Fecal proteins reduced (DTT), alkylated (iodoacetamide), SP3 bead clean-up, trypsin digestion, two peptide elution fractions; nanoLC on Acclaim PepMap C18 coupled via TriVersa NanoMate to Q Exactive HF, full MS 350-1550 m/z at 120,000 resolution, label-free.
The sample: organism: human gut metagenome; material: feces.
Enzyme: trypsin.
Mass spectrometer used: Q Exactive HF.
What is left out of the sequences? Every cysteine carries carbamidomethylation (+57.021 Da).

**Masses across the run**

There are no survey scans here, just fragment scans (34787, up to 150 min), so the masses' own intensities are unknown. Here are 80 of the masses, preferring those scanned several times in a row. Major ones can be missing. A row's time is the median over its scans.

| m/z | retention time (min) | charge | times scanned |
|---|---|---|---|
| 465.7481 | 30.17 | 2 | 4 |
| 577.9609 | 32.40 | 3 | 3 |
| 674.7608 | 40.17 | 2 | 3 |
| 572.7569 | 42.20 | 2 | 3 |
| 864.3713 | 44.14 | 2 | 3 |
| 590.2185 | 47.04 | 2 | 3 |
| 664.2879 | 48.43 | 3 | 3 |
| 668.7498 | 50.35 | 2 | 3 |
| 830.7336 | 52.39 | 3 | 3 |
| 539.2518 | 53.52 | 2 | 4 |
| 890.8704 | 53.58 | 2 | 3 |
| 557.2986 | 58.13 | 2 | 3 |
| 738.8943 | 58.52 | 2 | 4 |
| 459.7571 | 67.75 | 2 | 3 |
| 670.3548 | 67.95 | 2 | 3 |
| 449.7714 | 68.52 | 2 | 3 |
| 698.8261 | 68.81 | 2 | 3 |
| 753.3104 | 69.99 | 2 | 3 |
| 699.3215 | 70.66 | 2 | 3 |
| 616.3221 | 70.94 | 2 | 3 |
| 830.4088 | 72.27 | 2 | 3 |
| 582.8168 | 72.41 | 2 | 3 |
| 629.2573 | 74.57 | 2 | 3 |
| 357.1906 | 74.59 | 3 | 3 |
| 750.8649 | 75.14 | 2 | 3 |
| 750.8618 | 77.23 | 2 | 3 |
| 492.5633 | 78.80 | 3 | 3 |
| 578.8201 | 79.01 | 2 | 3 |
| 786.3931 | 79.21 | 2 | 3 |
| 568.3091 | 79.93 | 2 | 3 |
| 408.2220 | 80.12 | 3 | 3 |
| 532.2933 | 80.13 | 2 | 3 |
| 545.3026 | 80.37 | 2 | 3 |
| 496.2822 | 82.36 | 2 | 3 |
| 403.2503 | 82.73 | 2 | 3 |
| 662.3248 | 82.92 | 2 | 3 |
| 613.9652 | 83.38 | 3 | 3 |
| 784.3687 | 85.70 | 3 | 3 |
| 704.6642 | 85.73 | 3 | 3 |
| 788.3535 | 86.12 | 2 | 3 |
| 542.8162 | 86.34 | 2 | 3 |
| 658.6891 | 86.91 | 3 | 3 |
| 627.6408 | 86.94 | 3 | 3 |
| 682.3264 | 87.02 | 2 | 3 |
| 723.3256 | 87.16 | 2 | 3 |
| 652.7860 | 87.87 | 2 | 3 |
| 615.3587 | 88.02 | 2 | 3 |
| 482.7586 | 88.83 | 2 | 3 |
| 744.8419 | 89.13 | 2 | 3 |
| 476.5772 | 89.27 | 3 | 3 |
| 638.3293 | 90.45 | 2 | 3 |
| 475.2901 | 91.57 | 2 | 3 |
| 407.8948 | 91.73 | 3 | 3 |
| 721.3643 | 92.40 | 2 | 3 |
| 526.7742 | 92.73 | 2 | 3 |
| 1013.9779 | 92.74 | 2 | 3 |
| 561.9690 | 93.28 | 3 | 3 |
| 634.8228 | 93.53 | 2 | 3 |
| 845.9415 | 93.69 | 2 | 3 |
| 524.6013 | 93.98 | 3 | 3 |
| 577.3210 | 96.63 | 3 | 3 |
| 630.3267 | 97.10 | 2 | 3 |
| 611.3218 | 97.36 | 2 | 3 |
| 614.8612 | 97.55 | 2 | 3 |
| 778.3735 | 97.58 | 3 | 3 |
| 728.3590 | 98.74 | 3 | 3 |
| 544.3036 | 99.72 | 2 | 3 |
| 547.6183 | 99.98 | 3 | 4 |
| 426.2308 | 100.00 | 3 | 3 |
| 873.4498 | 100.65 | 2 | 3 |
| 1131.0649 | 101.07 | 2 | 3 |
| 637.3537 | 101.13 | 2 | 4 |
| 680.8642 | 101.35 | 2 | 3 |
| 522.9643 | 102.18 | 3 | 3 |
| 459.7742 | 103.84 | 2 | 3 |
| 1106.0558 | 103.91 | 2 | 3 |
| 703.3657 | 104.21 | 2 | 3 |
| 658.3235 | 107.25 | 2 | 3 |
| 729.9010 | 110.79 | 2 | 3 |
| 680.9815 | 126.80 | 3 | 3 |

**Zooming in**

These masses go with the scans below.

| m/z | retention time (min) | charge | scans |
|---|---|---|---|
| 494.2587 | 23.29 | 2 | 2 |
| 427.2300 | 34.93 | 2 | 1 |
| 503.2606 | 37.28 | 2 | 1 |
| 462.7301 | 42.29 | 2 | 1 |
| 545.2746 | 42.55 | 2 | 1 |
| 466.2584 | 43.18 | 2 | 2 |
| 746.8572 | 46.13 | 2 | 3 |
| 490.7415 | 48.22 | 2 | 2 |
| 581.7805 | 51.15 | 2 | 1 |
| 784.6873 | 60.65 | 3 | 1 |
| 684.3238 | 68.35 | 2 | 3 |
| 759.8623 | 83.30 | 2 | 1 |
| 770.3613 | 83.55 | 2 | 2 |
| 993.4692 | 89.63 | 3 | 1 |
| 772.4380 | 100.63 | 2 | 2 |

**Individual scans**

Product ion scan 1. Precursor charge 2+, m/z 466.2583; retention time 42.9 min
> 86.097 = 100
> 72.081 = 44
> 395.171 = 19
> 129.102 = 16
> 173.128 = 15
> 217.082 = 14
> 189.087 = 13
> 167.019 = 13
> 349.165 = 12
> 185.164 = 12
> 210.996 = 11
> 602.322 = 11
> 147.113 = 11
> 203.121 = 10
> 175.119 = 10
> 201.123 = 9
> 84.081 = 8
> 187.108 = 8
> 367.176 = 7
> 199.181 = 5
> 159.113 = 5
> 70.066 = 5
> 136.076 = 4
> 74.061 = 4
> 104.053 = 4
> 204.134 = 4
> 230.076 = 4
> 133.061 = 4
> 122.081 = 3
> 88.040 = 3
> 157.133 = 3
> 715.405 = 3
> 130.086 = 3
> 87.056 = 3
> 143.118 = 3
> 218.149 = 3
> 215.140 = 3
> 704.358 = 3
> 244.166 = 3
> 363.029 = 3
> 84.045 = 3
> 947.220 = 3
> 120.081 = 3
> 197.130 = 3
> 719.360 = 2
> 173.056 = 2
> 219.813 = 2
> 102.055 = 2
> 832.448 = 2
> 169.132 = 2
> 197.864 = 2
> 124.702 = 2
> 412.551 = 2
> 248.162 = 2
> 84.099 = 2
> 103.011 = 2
Likeliest peptide: no peptide assigned

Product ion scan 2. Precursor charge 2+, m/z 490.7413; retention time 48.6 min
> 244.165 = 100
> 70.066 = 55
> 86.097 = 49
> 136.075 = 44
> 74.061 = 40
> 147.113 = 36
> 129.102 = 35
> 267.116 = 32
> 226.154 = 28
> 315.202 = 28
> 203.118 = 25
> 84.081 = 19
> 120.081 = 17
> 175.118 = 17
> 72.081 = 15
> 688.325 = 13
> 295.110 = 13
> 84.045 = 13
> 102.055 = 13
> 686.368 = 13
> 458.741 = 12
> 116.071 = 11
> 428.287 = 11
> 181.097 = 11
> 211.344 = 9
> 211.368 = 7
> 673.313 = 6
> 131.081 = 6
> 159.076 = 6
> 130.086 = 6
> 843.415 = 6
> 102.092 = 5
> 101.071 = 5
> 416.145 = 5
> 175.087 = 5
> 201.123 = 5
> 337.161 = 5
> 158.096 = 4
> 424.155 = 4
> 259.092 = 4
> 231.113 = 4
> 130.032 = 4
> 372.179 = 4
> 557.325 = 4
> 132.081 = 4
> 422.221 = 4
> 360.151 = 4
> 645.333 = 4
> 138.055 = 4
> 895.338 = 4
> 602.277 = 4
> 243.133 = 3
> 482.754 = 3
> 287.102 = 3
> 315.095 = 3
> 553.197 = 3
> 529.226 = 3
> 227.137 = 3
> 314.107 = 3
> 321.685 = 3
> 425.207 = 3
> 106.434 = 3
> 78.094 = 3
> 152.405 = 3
Likeliest peptide: M[Oxidation]FEEIAPK [near certain, 99%]
Matched peaks: y1 at 147.113, y2 at 244.165, y3 at 315.202, y4 at 428.287, y5 at 557.325, y6 at 686.368, b2 at 295.110, b3 at 424.155, b4 at 553.197, y1-18 at 129.102, y1-17 at 130.086, y2-18 at 226.154, y2-17 at 227.137, b2-64 at 231.113, b3-64 at 360.151, b5-64 at 602.277, b6-64 at 673.313, a2 at 267.116, precursor-64^2+ at 458.741, internal EI at 243.133, internal EE at 259.092, internal EEI at 372.179, immonium P at 70.066, immonium E-18 at 84.045, immonium K-17 at 84.081, immonium L/I at 86.097, immonium E at 102.055, immonium F at 120.081

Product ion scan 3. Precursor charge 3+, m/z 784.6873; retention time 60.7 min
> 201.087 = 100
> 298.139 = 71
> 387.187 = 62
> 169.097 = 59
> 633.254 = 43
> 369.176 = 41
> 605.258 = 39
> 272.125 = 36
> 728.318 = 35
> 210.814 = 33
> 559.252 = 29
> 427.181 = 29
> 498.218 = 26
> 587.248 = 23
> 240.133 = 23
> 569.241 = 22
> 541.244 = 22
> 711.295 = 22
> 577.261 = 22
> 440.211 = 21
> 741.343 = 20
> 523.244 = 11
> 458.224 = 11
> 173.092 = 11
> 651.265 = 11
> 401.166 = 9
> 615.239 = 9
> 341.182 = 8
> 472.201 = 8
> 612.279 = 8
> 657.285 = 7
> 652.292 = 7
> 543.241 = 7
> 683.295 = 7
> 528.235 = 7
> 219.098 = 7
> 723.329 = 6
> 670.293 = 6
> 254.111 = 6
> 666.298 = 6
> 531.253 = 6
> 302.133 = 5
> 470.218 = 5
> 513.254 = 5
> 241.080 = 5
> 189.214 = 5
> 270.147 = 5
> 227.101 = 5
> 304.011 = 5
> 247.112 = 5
Likeliest peptide: AEAEAANAPAEEAPAAEATEAPAEA [very likely, 90%]
Matched peaks: y2 at 219.098, y4 at 387.187, y5 at 458.224, b2 at 201.087, b3 at 272.125, b4 at 401.166, b5 at 472.201, b6 at 543.241, b7 at 657.285, b8 at 728.318, y4-18 at 369.176, y5-18 at 440.211, y8-18 at 741.343, b3-18 at 254.111, b8-17 at 711.295, a2 at 173.092, internal AP at 169.097, internal APA at 240.133, internal PAE at 298.139, internal EAT at 302.133, internal PAEE at 427.181, internal PAEEA at 498.218

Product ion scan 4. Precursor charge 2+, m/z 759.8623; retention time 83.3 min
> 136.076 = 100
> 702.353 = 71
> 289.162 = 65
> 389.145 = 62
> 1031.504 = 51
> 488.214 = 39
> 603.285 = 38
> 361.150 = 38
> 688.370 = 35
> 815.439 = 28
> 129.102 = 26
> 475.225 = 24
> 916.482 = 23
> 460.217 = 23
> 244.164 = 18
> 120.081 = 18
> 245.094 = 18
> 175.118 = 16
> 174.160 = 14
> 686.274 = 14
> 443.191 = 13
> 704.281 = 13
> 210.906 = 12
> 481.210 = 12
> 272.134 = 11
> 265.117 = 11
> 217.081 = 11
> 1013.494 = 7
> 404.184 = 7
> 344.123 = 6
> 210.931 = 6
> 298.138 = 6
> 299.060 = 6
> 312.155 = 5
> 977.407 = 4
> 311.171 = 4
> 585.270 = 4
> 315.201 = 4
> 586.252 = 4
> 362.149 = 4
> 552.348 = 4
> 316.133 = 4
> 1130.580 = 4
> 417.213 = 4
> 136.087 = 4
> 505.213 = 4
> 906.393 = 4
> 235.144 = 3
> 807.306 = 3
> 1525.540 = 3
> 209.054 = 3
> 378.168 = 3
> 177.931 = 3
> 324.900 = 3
Likeliest peptide: [Gln->pyro-Glu]-QNYVDTIVQADNR [near certain, 99%]
Matched peaks: y1 at 175.118, y2 at 289.162, y3 at 404.184, y4 at 475.225, y5 at 603.285, y6 at 702.353, y7 at 815.439, y8 at 916.482, y9 at 1031.504, y10 at 1130.580, b3 at 389.145, b4 at 488.214, b6 at 704.281, y2-17 at 272.134, y5-18 at 585.270, y5-17 at 586.252, y9-18 at 1013.494, b2-17 at 209.054, b6-18 at 686.274, a3 at 361.150, a4 at 460.217, internal DT at 217.081, internal YVD at 378.168, immonium Y at 136.076, a3 13C at 362.149

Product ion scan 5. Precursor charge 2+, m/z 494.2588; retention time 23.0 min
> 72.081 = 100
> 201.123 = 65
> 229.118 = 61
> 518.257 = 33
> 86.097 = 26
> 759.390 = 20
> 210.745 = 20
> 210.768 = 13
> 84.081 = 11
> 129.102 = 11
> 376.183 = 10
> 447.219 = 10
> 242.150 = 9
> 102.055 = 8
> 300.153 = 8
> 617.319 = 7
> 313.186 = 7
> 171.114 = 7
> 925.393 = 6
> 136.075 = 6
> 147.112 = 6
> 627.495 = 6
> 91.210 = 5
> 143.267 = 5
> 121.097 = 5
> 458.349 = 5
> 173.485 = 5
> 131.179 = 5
Likeliest peptide: VEAAVAANDK [near certain, 99%]
Matched peaks: y1 at 147.112, y3 at 376.183, y4 at 447.219, y5 at 518.257, y6 at 617.319, y8 at 759.390, b2 at 229.118, b3 at 300.153, y1-18 at 129.102, a2 at 201.123, internal AV at 171.114, internal AAV at 242.150, internal AAVA at 313.186, immonium V at 72.081, immonium K-17 at 84.081, immonium E at 102.055

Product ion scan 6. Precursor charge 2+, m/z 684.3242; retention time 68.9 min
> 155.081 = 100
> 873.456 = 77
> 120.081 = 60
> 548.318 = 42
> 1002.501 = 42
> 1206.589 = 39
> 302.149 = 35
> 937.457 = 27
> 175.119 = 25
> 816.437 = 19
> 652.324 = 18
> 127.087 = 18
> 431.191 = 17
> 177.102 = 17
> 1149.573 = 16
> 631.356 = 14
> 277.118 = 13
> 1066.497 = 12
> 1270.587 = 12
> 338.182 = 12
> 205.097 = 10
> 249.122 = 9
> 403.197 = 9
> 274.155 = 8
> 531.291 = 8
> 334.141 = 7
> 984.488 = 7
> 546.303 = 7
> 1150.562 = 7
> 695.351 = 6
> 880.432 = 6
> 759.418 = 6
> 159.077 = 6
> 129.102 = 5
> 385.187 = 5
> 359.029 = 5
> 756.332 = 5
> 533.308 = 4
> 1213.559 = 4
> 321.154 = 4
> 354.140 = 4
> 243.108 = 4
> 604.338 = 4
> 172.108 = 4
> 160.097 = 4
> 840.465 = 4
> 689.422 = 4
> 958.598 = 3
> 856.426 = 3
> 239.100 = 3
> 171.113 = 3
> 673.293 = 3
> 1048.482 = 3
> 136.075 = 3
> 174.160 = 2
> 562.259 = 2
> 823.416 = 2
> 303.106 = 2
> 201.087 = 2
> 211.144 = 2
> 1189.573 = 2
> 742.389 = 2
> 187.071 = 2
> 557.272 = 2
Likeliest peptide: PGFEGGQM[Oxidation]PLYR [near certain, 99%]
Matched peaks: y1 at 175.119, y2 at 338.182, y4 at 548.318, y5 at 695.351, y6 at 823.416, y7 at 880.432, y8 at 937.457, y9 at 1066.497, y10 at 1213.559, y11 at 1270.587, b2 at 155.081, b3 at 302.149, b4 at 431.191, b7 at 673.293, y2-17 at 321.154, y4-17 at 531.291, y5-64 at 631.356, y6-64 at 759.418, y7-64 at 816.437, y8-64 at 873.456, y9-64 at 1002.501, y9-18 at 1048.482, y10-64 at 1149.573, y11-64 at 1206.589, b8-64 at 756.332, a2 at 127.087, a3 at 274.155, a4 at 403.197, precursor-64^2+ at 652.324, internal EG-28 at 159.077, internal GF-28 at 177.102, internal EG at 187.071, internal GF at 205.097, internal PL at 211.144, internal GGQ at 243.108, internal FE-28 at 249.122, internal FE at 277.118, internal GFE at 334.141, immonium F at 120.081, immonium Y at 136.075, y10-64 13C at 1150.562

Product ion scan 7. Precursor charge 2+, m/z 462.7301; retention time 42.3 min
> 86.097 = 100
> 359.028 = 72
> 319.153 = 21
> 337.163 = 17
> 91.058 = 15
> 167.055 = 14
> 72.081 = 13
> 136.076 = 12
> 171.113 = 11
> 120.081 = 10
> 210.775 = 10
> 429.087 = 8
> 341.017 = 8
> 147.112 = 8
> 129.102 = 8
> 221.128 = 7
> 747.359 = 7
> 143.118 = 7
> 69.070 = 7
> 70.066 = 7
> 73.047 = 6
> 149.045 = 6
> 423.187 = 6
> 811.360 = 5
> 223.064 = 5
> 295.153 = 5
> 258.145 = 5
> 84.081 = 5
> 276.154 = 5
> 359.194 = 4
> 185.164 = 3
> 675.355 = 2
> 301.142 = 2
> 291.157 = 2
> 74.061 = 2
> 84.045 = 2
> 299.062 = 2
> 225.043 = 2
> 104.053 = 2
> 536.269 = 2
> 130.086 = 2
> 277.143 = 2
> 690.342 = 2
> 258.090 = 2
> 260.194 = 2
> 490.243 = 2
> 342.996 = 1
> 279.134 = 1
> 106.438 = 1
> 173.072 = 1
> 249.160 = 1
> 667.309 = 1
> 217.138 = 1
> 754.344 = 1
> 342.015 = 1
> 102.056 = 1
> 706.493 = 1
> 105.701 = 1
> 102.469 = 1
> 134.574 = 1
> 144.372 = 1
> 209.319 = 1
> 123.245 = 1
Likeliest peptide: IGSMLM[Oxidation]EK [near certain, 98%]
Matched peaks: y1 at 147.112, y2 at 276.154, y3 at 423.187, y4 at 536.269, y5 at 667.309, y6 at 754.344, y7 at 811.360, b2 at 171.113, b3 at 258.145, y1-18 at 129.102, y1-17 at 130.086, y3-64 at 359.194, y6-64 at 690.342, y7-64 at 747.359, a2 at 143.118, immonium E-18 at 84.045, immonium K-17 at 84.081, immonium L/I at 86.097, immonium E at 102.056, immonium M at 104.053

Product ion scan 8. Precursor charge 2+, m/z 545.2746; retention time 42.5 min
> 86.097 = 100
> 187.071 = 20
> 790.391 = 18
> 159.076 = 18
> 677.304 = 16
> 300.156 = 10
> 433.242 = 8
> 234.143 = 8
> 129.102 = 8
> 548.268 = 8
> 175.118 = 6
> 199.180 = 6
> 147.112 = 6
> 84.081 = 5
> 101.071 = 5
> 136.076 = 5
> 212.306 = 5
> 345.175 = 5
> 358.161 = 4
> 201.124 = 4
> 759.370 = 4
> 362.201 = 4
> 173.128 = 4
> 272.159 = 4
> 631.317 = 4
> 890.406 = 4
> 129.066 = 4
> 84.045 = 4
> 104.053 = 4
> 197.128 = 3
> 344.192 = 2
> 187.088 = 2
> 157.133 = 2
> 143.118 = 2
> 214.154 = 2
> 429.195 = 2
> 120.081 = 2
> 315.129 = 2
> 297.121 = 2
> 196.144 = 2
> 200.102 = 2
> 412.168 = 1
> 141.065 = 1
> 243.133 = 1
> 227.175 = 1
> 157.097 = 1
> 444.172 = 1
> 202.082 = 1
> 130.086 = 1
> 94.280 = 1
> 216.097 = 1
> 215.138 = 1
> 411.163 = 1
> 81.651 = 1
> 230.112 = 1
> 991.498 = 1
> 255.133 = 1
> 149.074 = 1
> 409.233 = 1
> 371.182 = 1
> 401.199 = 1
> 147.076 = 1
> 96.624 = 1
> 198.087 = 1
Likeliest peptide: DAILEDAQSK [near certain, 99%]
Matched peaks: y1 at 147.112, y2 at 234.143, y3 at 362.201, y4 at 433.242, y5 at 548.268, y6 at 677.304, y7 at 790.391, b2 at 187.071, b3 at 300.156, y1-18 at 129.102, y1-17 at 130.086, y3-18 at 344.192, y3-17 at 345.175, a2 at 159.076, a3 at 272.159, internal QS-18 at 198.087, internal IL-28 at 199.180, internal AQ at 200.102, internal LE-28 at 215.138, internal QS at 216.097, internal IL at 227.175, internal LE at 243.133, internal DAQ at 315.129, internal LED at 358.161, internal LEDA at 429.195, internal EDAQ at 444.172, immonium E-18 at 84.045, immonium K-17 at 84.081, immonium L/I at 86.097, immonium Q at 101.071

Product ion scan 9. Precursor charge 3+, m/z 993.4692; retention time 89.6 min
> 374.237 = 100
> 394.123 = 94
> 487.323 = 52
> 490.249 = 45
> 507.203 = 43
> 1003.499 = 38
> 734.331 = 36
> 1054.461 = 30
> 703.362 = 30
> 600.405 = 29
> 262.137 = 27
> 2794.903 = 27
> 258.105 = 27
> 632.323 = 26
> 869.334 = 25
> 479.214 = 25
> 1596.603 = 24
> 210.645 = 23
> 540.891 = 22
Likeliest peptide: APAELNDLDDVTQSTSSTQSNVAAADIDK at M+2 [toss-up, 60%]
Matched peaks: y2 at 262.137, y4 at 490.249, y6 at 632.323, y7 at 703.362, y10 at 1003.499, b10 at 1054.461, internal AAD at 258.105

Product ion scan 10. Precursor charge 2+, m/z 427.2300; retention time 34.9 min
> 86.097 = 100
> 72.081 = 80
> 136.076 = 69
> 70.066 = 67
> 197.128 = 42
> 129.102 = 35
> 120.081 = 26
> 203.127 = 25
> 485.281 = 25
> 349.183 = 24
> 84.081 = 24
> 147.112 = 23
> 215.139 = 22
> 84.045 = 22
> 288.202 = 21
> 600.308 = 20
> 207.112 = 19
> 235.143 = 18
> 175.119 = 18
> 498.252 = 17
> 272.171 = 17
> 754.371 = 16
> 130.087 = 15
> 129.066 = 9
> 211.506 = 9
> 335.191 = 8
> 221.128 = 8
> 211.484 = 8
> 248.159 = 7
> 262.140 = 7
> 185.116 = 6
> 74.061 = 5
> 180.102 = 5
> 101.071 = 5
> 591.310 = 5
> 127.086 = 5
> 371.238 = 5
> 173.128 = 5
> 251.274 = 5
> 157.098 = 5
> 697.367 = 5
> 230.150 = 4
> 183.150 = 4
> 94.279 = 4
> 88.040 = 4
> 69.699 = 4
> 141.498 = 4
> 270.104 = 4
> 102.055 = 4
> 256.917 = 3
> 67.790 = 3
Likeliest peptide: VGPDNVPR [near certain, 99%]
Matched peaks: y1 at 175.119, y2 at 272.171, y3 at 371.238, y4 at 485.281, y5 at 600.308, y6 at 697.367, y6^2+ at 349.183, y7 at 754.371, b2 at 157.098, a2 at 129.102, internal GPD at 270.104, immonium P at 70.066, immonium V at 72.081, immonium D at 88.040

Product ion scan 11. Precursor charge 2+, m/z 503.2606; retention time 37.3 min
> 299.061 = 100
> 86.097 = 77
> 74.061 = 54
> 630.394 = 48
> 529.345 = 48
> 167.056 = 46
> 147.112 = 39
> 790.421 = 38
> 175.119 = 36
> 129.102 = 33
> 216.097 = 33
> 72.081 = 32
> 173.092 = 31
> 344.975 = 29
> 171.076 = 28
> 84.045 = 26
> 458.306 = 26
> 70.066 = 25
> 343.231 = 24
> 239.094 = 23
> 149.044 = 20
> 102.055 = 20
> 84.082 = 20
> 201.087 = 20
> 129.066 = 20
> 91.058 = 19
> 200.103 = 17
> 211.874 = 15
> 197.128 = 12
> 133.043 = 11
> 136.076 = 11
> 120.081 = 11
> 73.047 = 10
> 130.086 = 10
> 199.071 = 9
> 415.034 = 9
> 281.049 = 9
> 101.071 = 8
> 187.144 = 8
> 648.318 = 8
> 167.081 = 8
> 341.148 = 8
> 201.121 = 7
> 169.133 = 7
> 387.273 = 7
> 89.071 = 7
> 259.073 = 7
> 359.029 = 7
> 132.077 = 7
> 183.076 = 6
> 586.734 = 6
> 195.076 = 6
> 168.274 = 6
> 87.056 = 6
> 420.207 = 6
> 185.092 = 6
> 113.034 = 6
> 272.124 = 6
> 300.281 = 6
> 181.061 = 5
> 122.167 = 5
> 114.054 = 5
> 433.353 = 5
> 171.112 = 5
Likeliest peptide: TNCTAAVLR [near certain, 99%]
Matched peaks: y1 at 175.119, y3 at 387.273, y4 at 458.306, y5 at 529.345, y6 at 630.394, y7 at 790.421, b2 at 216.097, b2-17 at 199.071, a1 at 74.061, immonium V at 72.081, immonium L/I at 86.097, immonium N at 87.056, immonium C(cam) at 133.043

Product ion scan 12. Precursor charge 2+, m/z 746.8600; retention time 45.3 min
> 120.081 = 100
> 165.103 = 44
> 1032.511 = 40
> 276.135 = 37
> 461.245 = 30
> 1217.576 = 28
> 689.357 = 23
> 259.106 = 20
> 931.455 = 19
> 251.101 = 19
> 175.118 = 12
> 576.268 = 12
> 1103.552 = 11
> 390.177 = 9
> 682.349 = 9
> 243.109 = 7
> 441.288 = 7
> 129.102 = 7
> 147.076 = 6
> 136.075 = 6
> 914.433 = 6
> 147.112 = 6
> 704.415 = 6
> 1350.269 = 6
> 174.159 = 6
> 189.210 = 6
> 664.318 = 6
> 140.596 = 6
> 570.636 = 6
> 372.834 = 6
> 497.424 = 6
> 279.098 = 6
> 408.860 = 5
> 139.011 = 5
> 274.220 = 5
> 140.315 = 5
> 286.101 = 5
Likeliest peptide: FQNATNQLDNTAR [near certain, 99%]
Matched peaks: y1 at 175.118, y4 at 461.245, y5 at 576.268, y6 at 689.357, y8 at 931.455, y10 at 1103.552, y11 at 1217.576, b2 at 276.135, b3 at 390.177, y8-17 at 914.433, y12-18^2+ at 664.318, b2-17 at 259.106, internal QN at 243.109, immonium F at 120.081

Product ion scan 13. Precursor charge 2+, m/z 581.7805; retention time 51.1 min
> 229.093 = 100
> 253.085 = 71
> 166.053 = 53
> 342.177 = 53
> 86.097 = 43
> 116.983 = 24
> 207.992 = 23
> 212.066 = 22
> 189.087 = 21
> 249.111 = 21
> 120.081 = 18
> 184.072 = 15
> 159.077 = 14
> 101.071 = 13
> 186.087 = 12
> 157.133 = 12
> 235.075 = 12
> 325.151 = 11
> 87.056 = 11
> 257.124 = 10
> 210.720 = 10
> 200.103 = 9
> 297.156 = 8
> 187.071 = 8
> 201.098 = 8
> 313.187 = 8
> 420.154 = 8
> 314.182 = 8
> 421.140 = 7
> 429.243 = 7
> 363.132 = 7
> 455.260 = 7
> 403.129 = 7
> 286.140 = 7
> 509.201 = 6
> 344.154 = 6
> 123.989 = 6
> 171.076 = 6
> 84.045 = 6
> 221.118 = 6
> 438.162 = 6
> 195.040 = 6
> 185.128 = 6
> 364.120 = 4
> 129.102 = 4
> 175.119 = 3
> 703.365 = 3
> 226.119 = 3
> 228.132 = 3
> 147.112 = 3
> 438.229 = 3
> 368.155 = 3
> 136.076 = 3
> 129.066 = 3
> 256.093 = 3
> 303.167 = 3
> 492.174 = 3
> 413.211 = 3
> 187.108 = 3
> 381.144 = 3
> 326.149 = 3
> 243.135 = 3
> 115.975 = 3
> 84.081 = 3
Likeliest peptide: NNILAQAGQSM[Oxidation] [near certain, 99%]
Matched peaks: y1 at 166.053, y2 at 253.085, y3 at 381.144, y4 at 438.162, y5 at 509.201, b2 at 229.093, b3 at 342.177, b4 at 455.260, y2-64 at 189.087, y2-18 at 235.075, y3-18 at 363.132, y3-17 at 364.120, y4-18 at 420.154, y4-17 at 421.140, y5-17 at 492.174, b2-17 at 212.066, b3-17 at 325.151, b4-17 at 438.229, a1 at 87.056, a2 at 201.098, a3 at 314.182, internal AG at 129.066, internal LA-28 at 157.133, internal LA at 185.128, internal GQ at 186.087, internal AQ at 200.103, internal NI at 228.132, internal QAG at 257.124, internal LAQ at 313.187, internal AGQS at 344.154, immonium Q-17 at 84.045, immonium L/I at 86.097, immonium Q at 101.071, b3-17 13C at 326.149

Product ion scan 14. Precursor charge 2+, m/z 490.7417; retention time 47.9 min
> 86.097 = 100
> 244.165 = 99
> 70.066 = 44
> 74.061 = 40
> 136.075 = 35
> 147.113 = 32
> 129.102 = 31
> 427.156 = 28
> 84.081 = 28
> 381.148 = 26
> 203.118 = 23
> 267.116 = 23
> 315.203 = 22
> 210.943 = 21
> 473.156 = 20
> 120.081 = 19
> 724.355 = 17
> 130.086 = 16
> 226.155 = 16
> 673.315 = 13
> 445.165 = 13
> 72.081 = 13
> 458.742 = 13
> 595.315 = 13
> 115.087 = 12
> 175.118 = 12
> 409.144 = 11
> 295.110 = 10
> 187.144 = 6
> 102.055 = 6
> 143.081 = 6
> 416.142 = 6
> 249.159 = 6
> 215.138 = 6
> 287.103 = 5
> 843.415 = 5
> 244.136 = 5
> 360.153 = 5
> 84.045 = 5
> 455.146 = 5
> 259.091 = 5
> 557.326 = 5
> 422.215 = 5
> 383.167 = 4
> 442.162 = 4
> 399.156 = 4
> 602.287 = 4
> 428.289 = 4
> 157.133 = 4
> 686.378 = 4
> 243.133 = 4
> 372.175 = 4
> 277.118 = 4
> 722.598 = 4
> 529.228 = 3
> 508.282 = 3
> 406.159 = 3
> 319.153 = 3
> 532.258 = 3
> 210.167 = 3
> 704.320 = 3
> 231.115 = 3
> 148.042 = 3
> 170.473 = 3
Same precursor as scan 2. The peaks in common include scan 2's b2, y1, y2, y3, y4, y5 and y6.
Likeliest peptide: M[Oxidation]FEEIAPK [near certain, 99%]
Matched peaks: y1 at 147.113, y2 at 244.165, y3 at 315.203, y4 at 428.289, y5 at 557.326, y6 at 686.378, b2 at 295.110, y1-18 at 129.102, y1-17 at 130.086, y2-18 at 226.155, b2-64 at 231.115, b3-64 at 360.153, b5-64 at 602.287, b6-64 at 673.315, a2 at 267.116, precursor-64^2+ at 458.742, internal EI-28 at 215.138, internal EI at 243.133, internal EE at 259.091, internal FE at 277.118, internal EEI at 372.175, internal FEE at 406.159, immonium P at 70.066, immonium E-18 at 84.045, immonium K-17 at 84.081, immonium L/I at 86.097, immonium E at 102.055, immonium F at 120.081

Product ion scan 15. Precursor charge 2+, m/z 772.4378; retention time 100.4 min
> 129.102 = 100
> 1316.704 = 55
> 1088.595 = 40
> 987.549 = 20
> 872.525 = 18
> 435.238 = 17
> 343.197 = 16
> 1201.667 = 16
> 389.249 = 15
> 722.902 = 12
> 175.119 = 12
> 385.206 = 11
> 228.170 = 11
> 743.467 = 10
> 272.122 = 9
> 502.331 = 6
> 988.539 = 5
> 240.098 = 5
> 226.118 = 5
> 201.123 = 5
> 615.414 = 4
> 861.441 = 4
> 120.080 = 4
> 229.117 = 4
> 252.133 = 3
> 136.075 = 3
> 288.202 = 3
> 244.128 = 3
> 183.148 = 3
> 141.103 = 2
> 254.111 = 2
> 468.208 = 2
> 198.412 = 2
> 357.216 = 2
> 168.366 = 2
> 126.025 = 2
Likeliest peptide: VKDLTDEQLITLR [near certain, 99%]
Matched peaks: y1 at 175.119, y2 at 288.202, y3 at 389.249, y4 at 502.331, y5 at 615.414, y6 at 743.467, y7 at 872.525, y8 at 987.549, y9 at 1088.595, y10 at 1201.667, y11 at 1316.704, y12^2+ at 722.902, b2 at 228.170, b3 at 343.197, internal DL-28 at 201.123, internal DL at 229.117, internal KD at 244.128, internal KDL at 357.216, y8 13C at 988.539

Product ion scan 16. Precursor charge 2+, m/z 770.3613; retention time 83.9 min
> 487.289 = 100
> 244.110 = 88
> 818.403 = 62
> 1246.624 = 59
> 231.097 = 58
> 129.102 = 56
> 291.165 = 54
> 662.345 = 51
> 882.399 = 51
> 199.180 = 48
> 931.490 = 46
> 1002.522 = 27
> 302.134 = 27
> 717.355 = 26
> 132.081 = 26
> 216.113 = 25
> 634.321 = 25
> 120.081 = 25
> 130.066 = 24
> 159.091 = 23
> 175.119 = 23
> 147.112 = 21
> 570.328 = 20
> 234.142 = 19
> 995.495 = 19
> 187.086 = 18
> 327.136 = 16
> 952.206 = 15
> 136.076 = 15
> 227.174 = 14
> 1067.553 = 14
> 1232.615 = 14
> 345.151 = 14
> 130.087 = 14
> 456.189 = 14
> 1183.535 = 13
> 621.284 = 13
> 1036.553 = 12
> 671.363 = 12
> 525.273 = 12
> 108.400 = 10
Likeliest peptide: GWTEALTM[Oxidation]M[Oxidation]PVGSK [near certain, 99%]
Matched peaks: y1 at 147.112, y2 at 234.142, y3 at 291.165, y5 at 487.289, y6 at 634.321, y8 at 882.399, y9 at 995.495, b2 at 244.110, b3 at 345.151, y1-18 at 129.102, y1-17 at 130.087, y6-64 at 570.328, y7-64 at 717.355, y8-64 at 818.403, y9-64 at 931.490, y10-64 at 1002.522, y10-17^2+ at 525.273, y12-64 at 1232.615, b3-18 at 327.136, b4-18 at 456.189, a2 at 216.113, internal TE at 231.097, internal TEA at 302.134, immonium W at 159.091

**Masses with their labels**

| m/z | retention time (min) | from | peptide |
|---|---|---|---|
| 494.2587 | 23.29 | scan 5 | VEAAVAANDK |
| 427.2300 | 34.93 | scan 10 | VGPDNVPR |
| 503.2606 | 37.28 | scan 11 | TNCTAAVLR |
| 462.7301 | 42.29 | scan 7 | IGSMLM[Oxidation]EK |
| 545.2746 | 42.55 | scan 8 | DAILEDAQSK |
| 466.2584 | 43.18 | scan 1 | unassigned |
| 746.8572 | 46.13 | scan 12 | FQNATNQLDNTAR |
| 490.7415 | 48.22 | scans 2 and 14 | M[Oxidation]FEEIAPK |
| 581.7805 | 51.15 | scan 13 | NNILAQAGQSM[Oxidation] |
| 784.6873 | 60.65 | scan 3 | AEAEAANAPAEEAPAAEATEAPAEA |
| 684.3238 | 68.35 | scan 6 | PGFEGGQM[Oxidation]PLYR |
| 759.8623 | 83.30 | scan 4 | [Gln->pyro-Glu]-QNYVDTIVQADNR |
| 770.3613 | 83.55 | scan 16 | GWTEALTM[Oxidation]M[Oxidation]PVGSK |
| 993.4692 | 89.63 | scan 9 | APAELNDLDDVTQSTSSTQSNVAAADIDK at M+2 (uncertain) |
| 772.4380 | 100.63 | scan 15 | VKDLTDEQLITLR |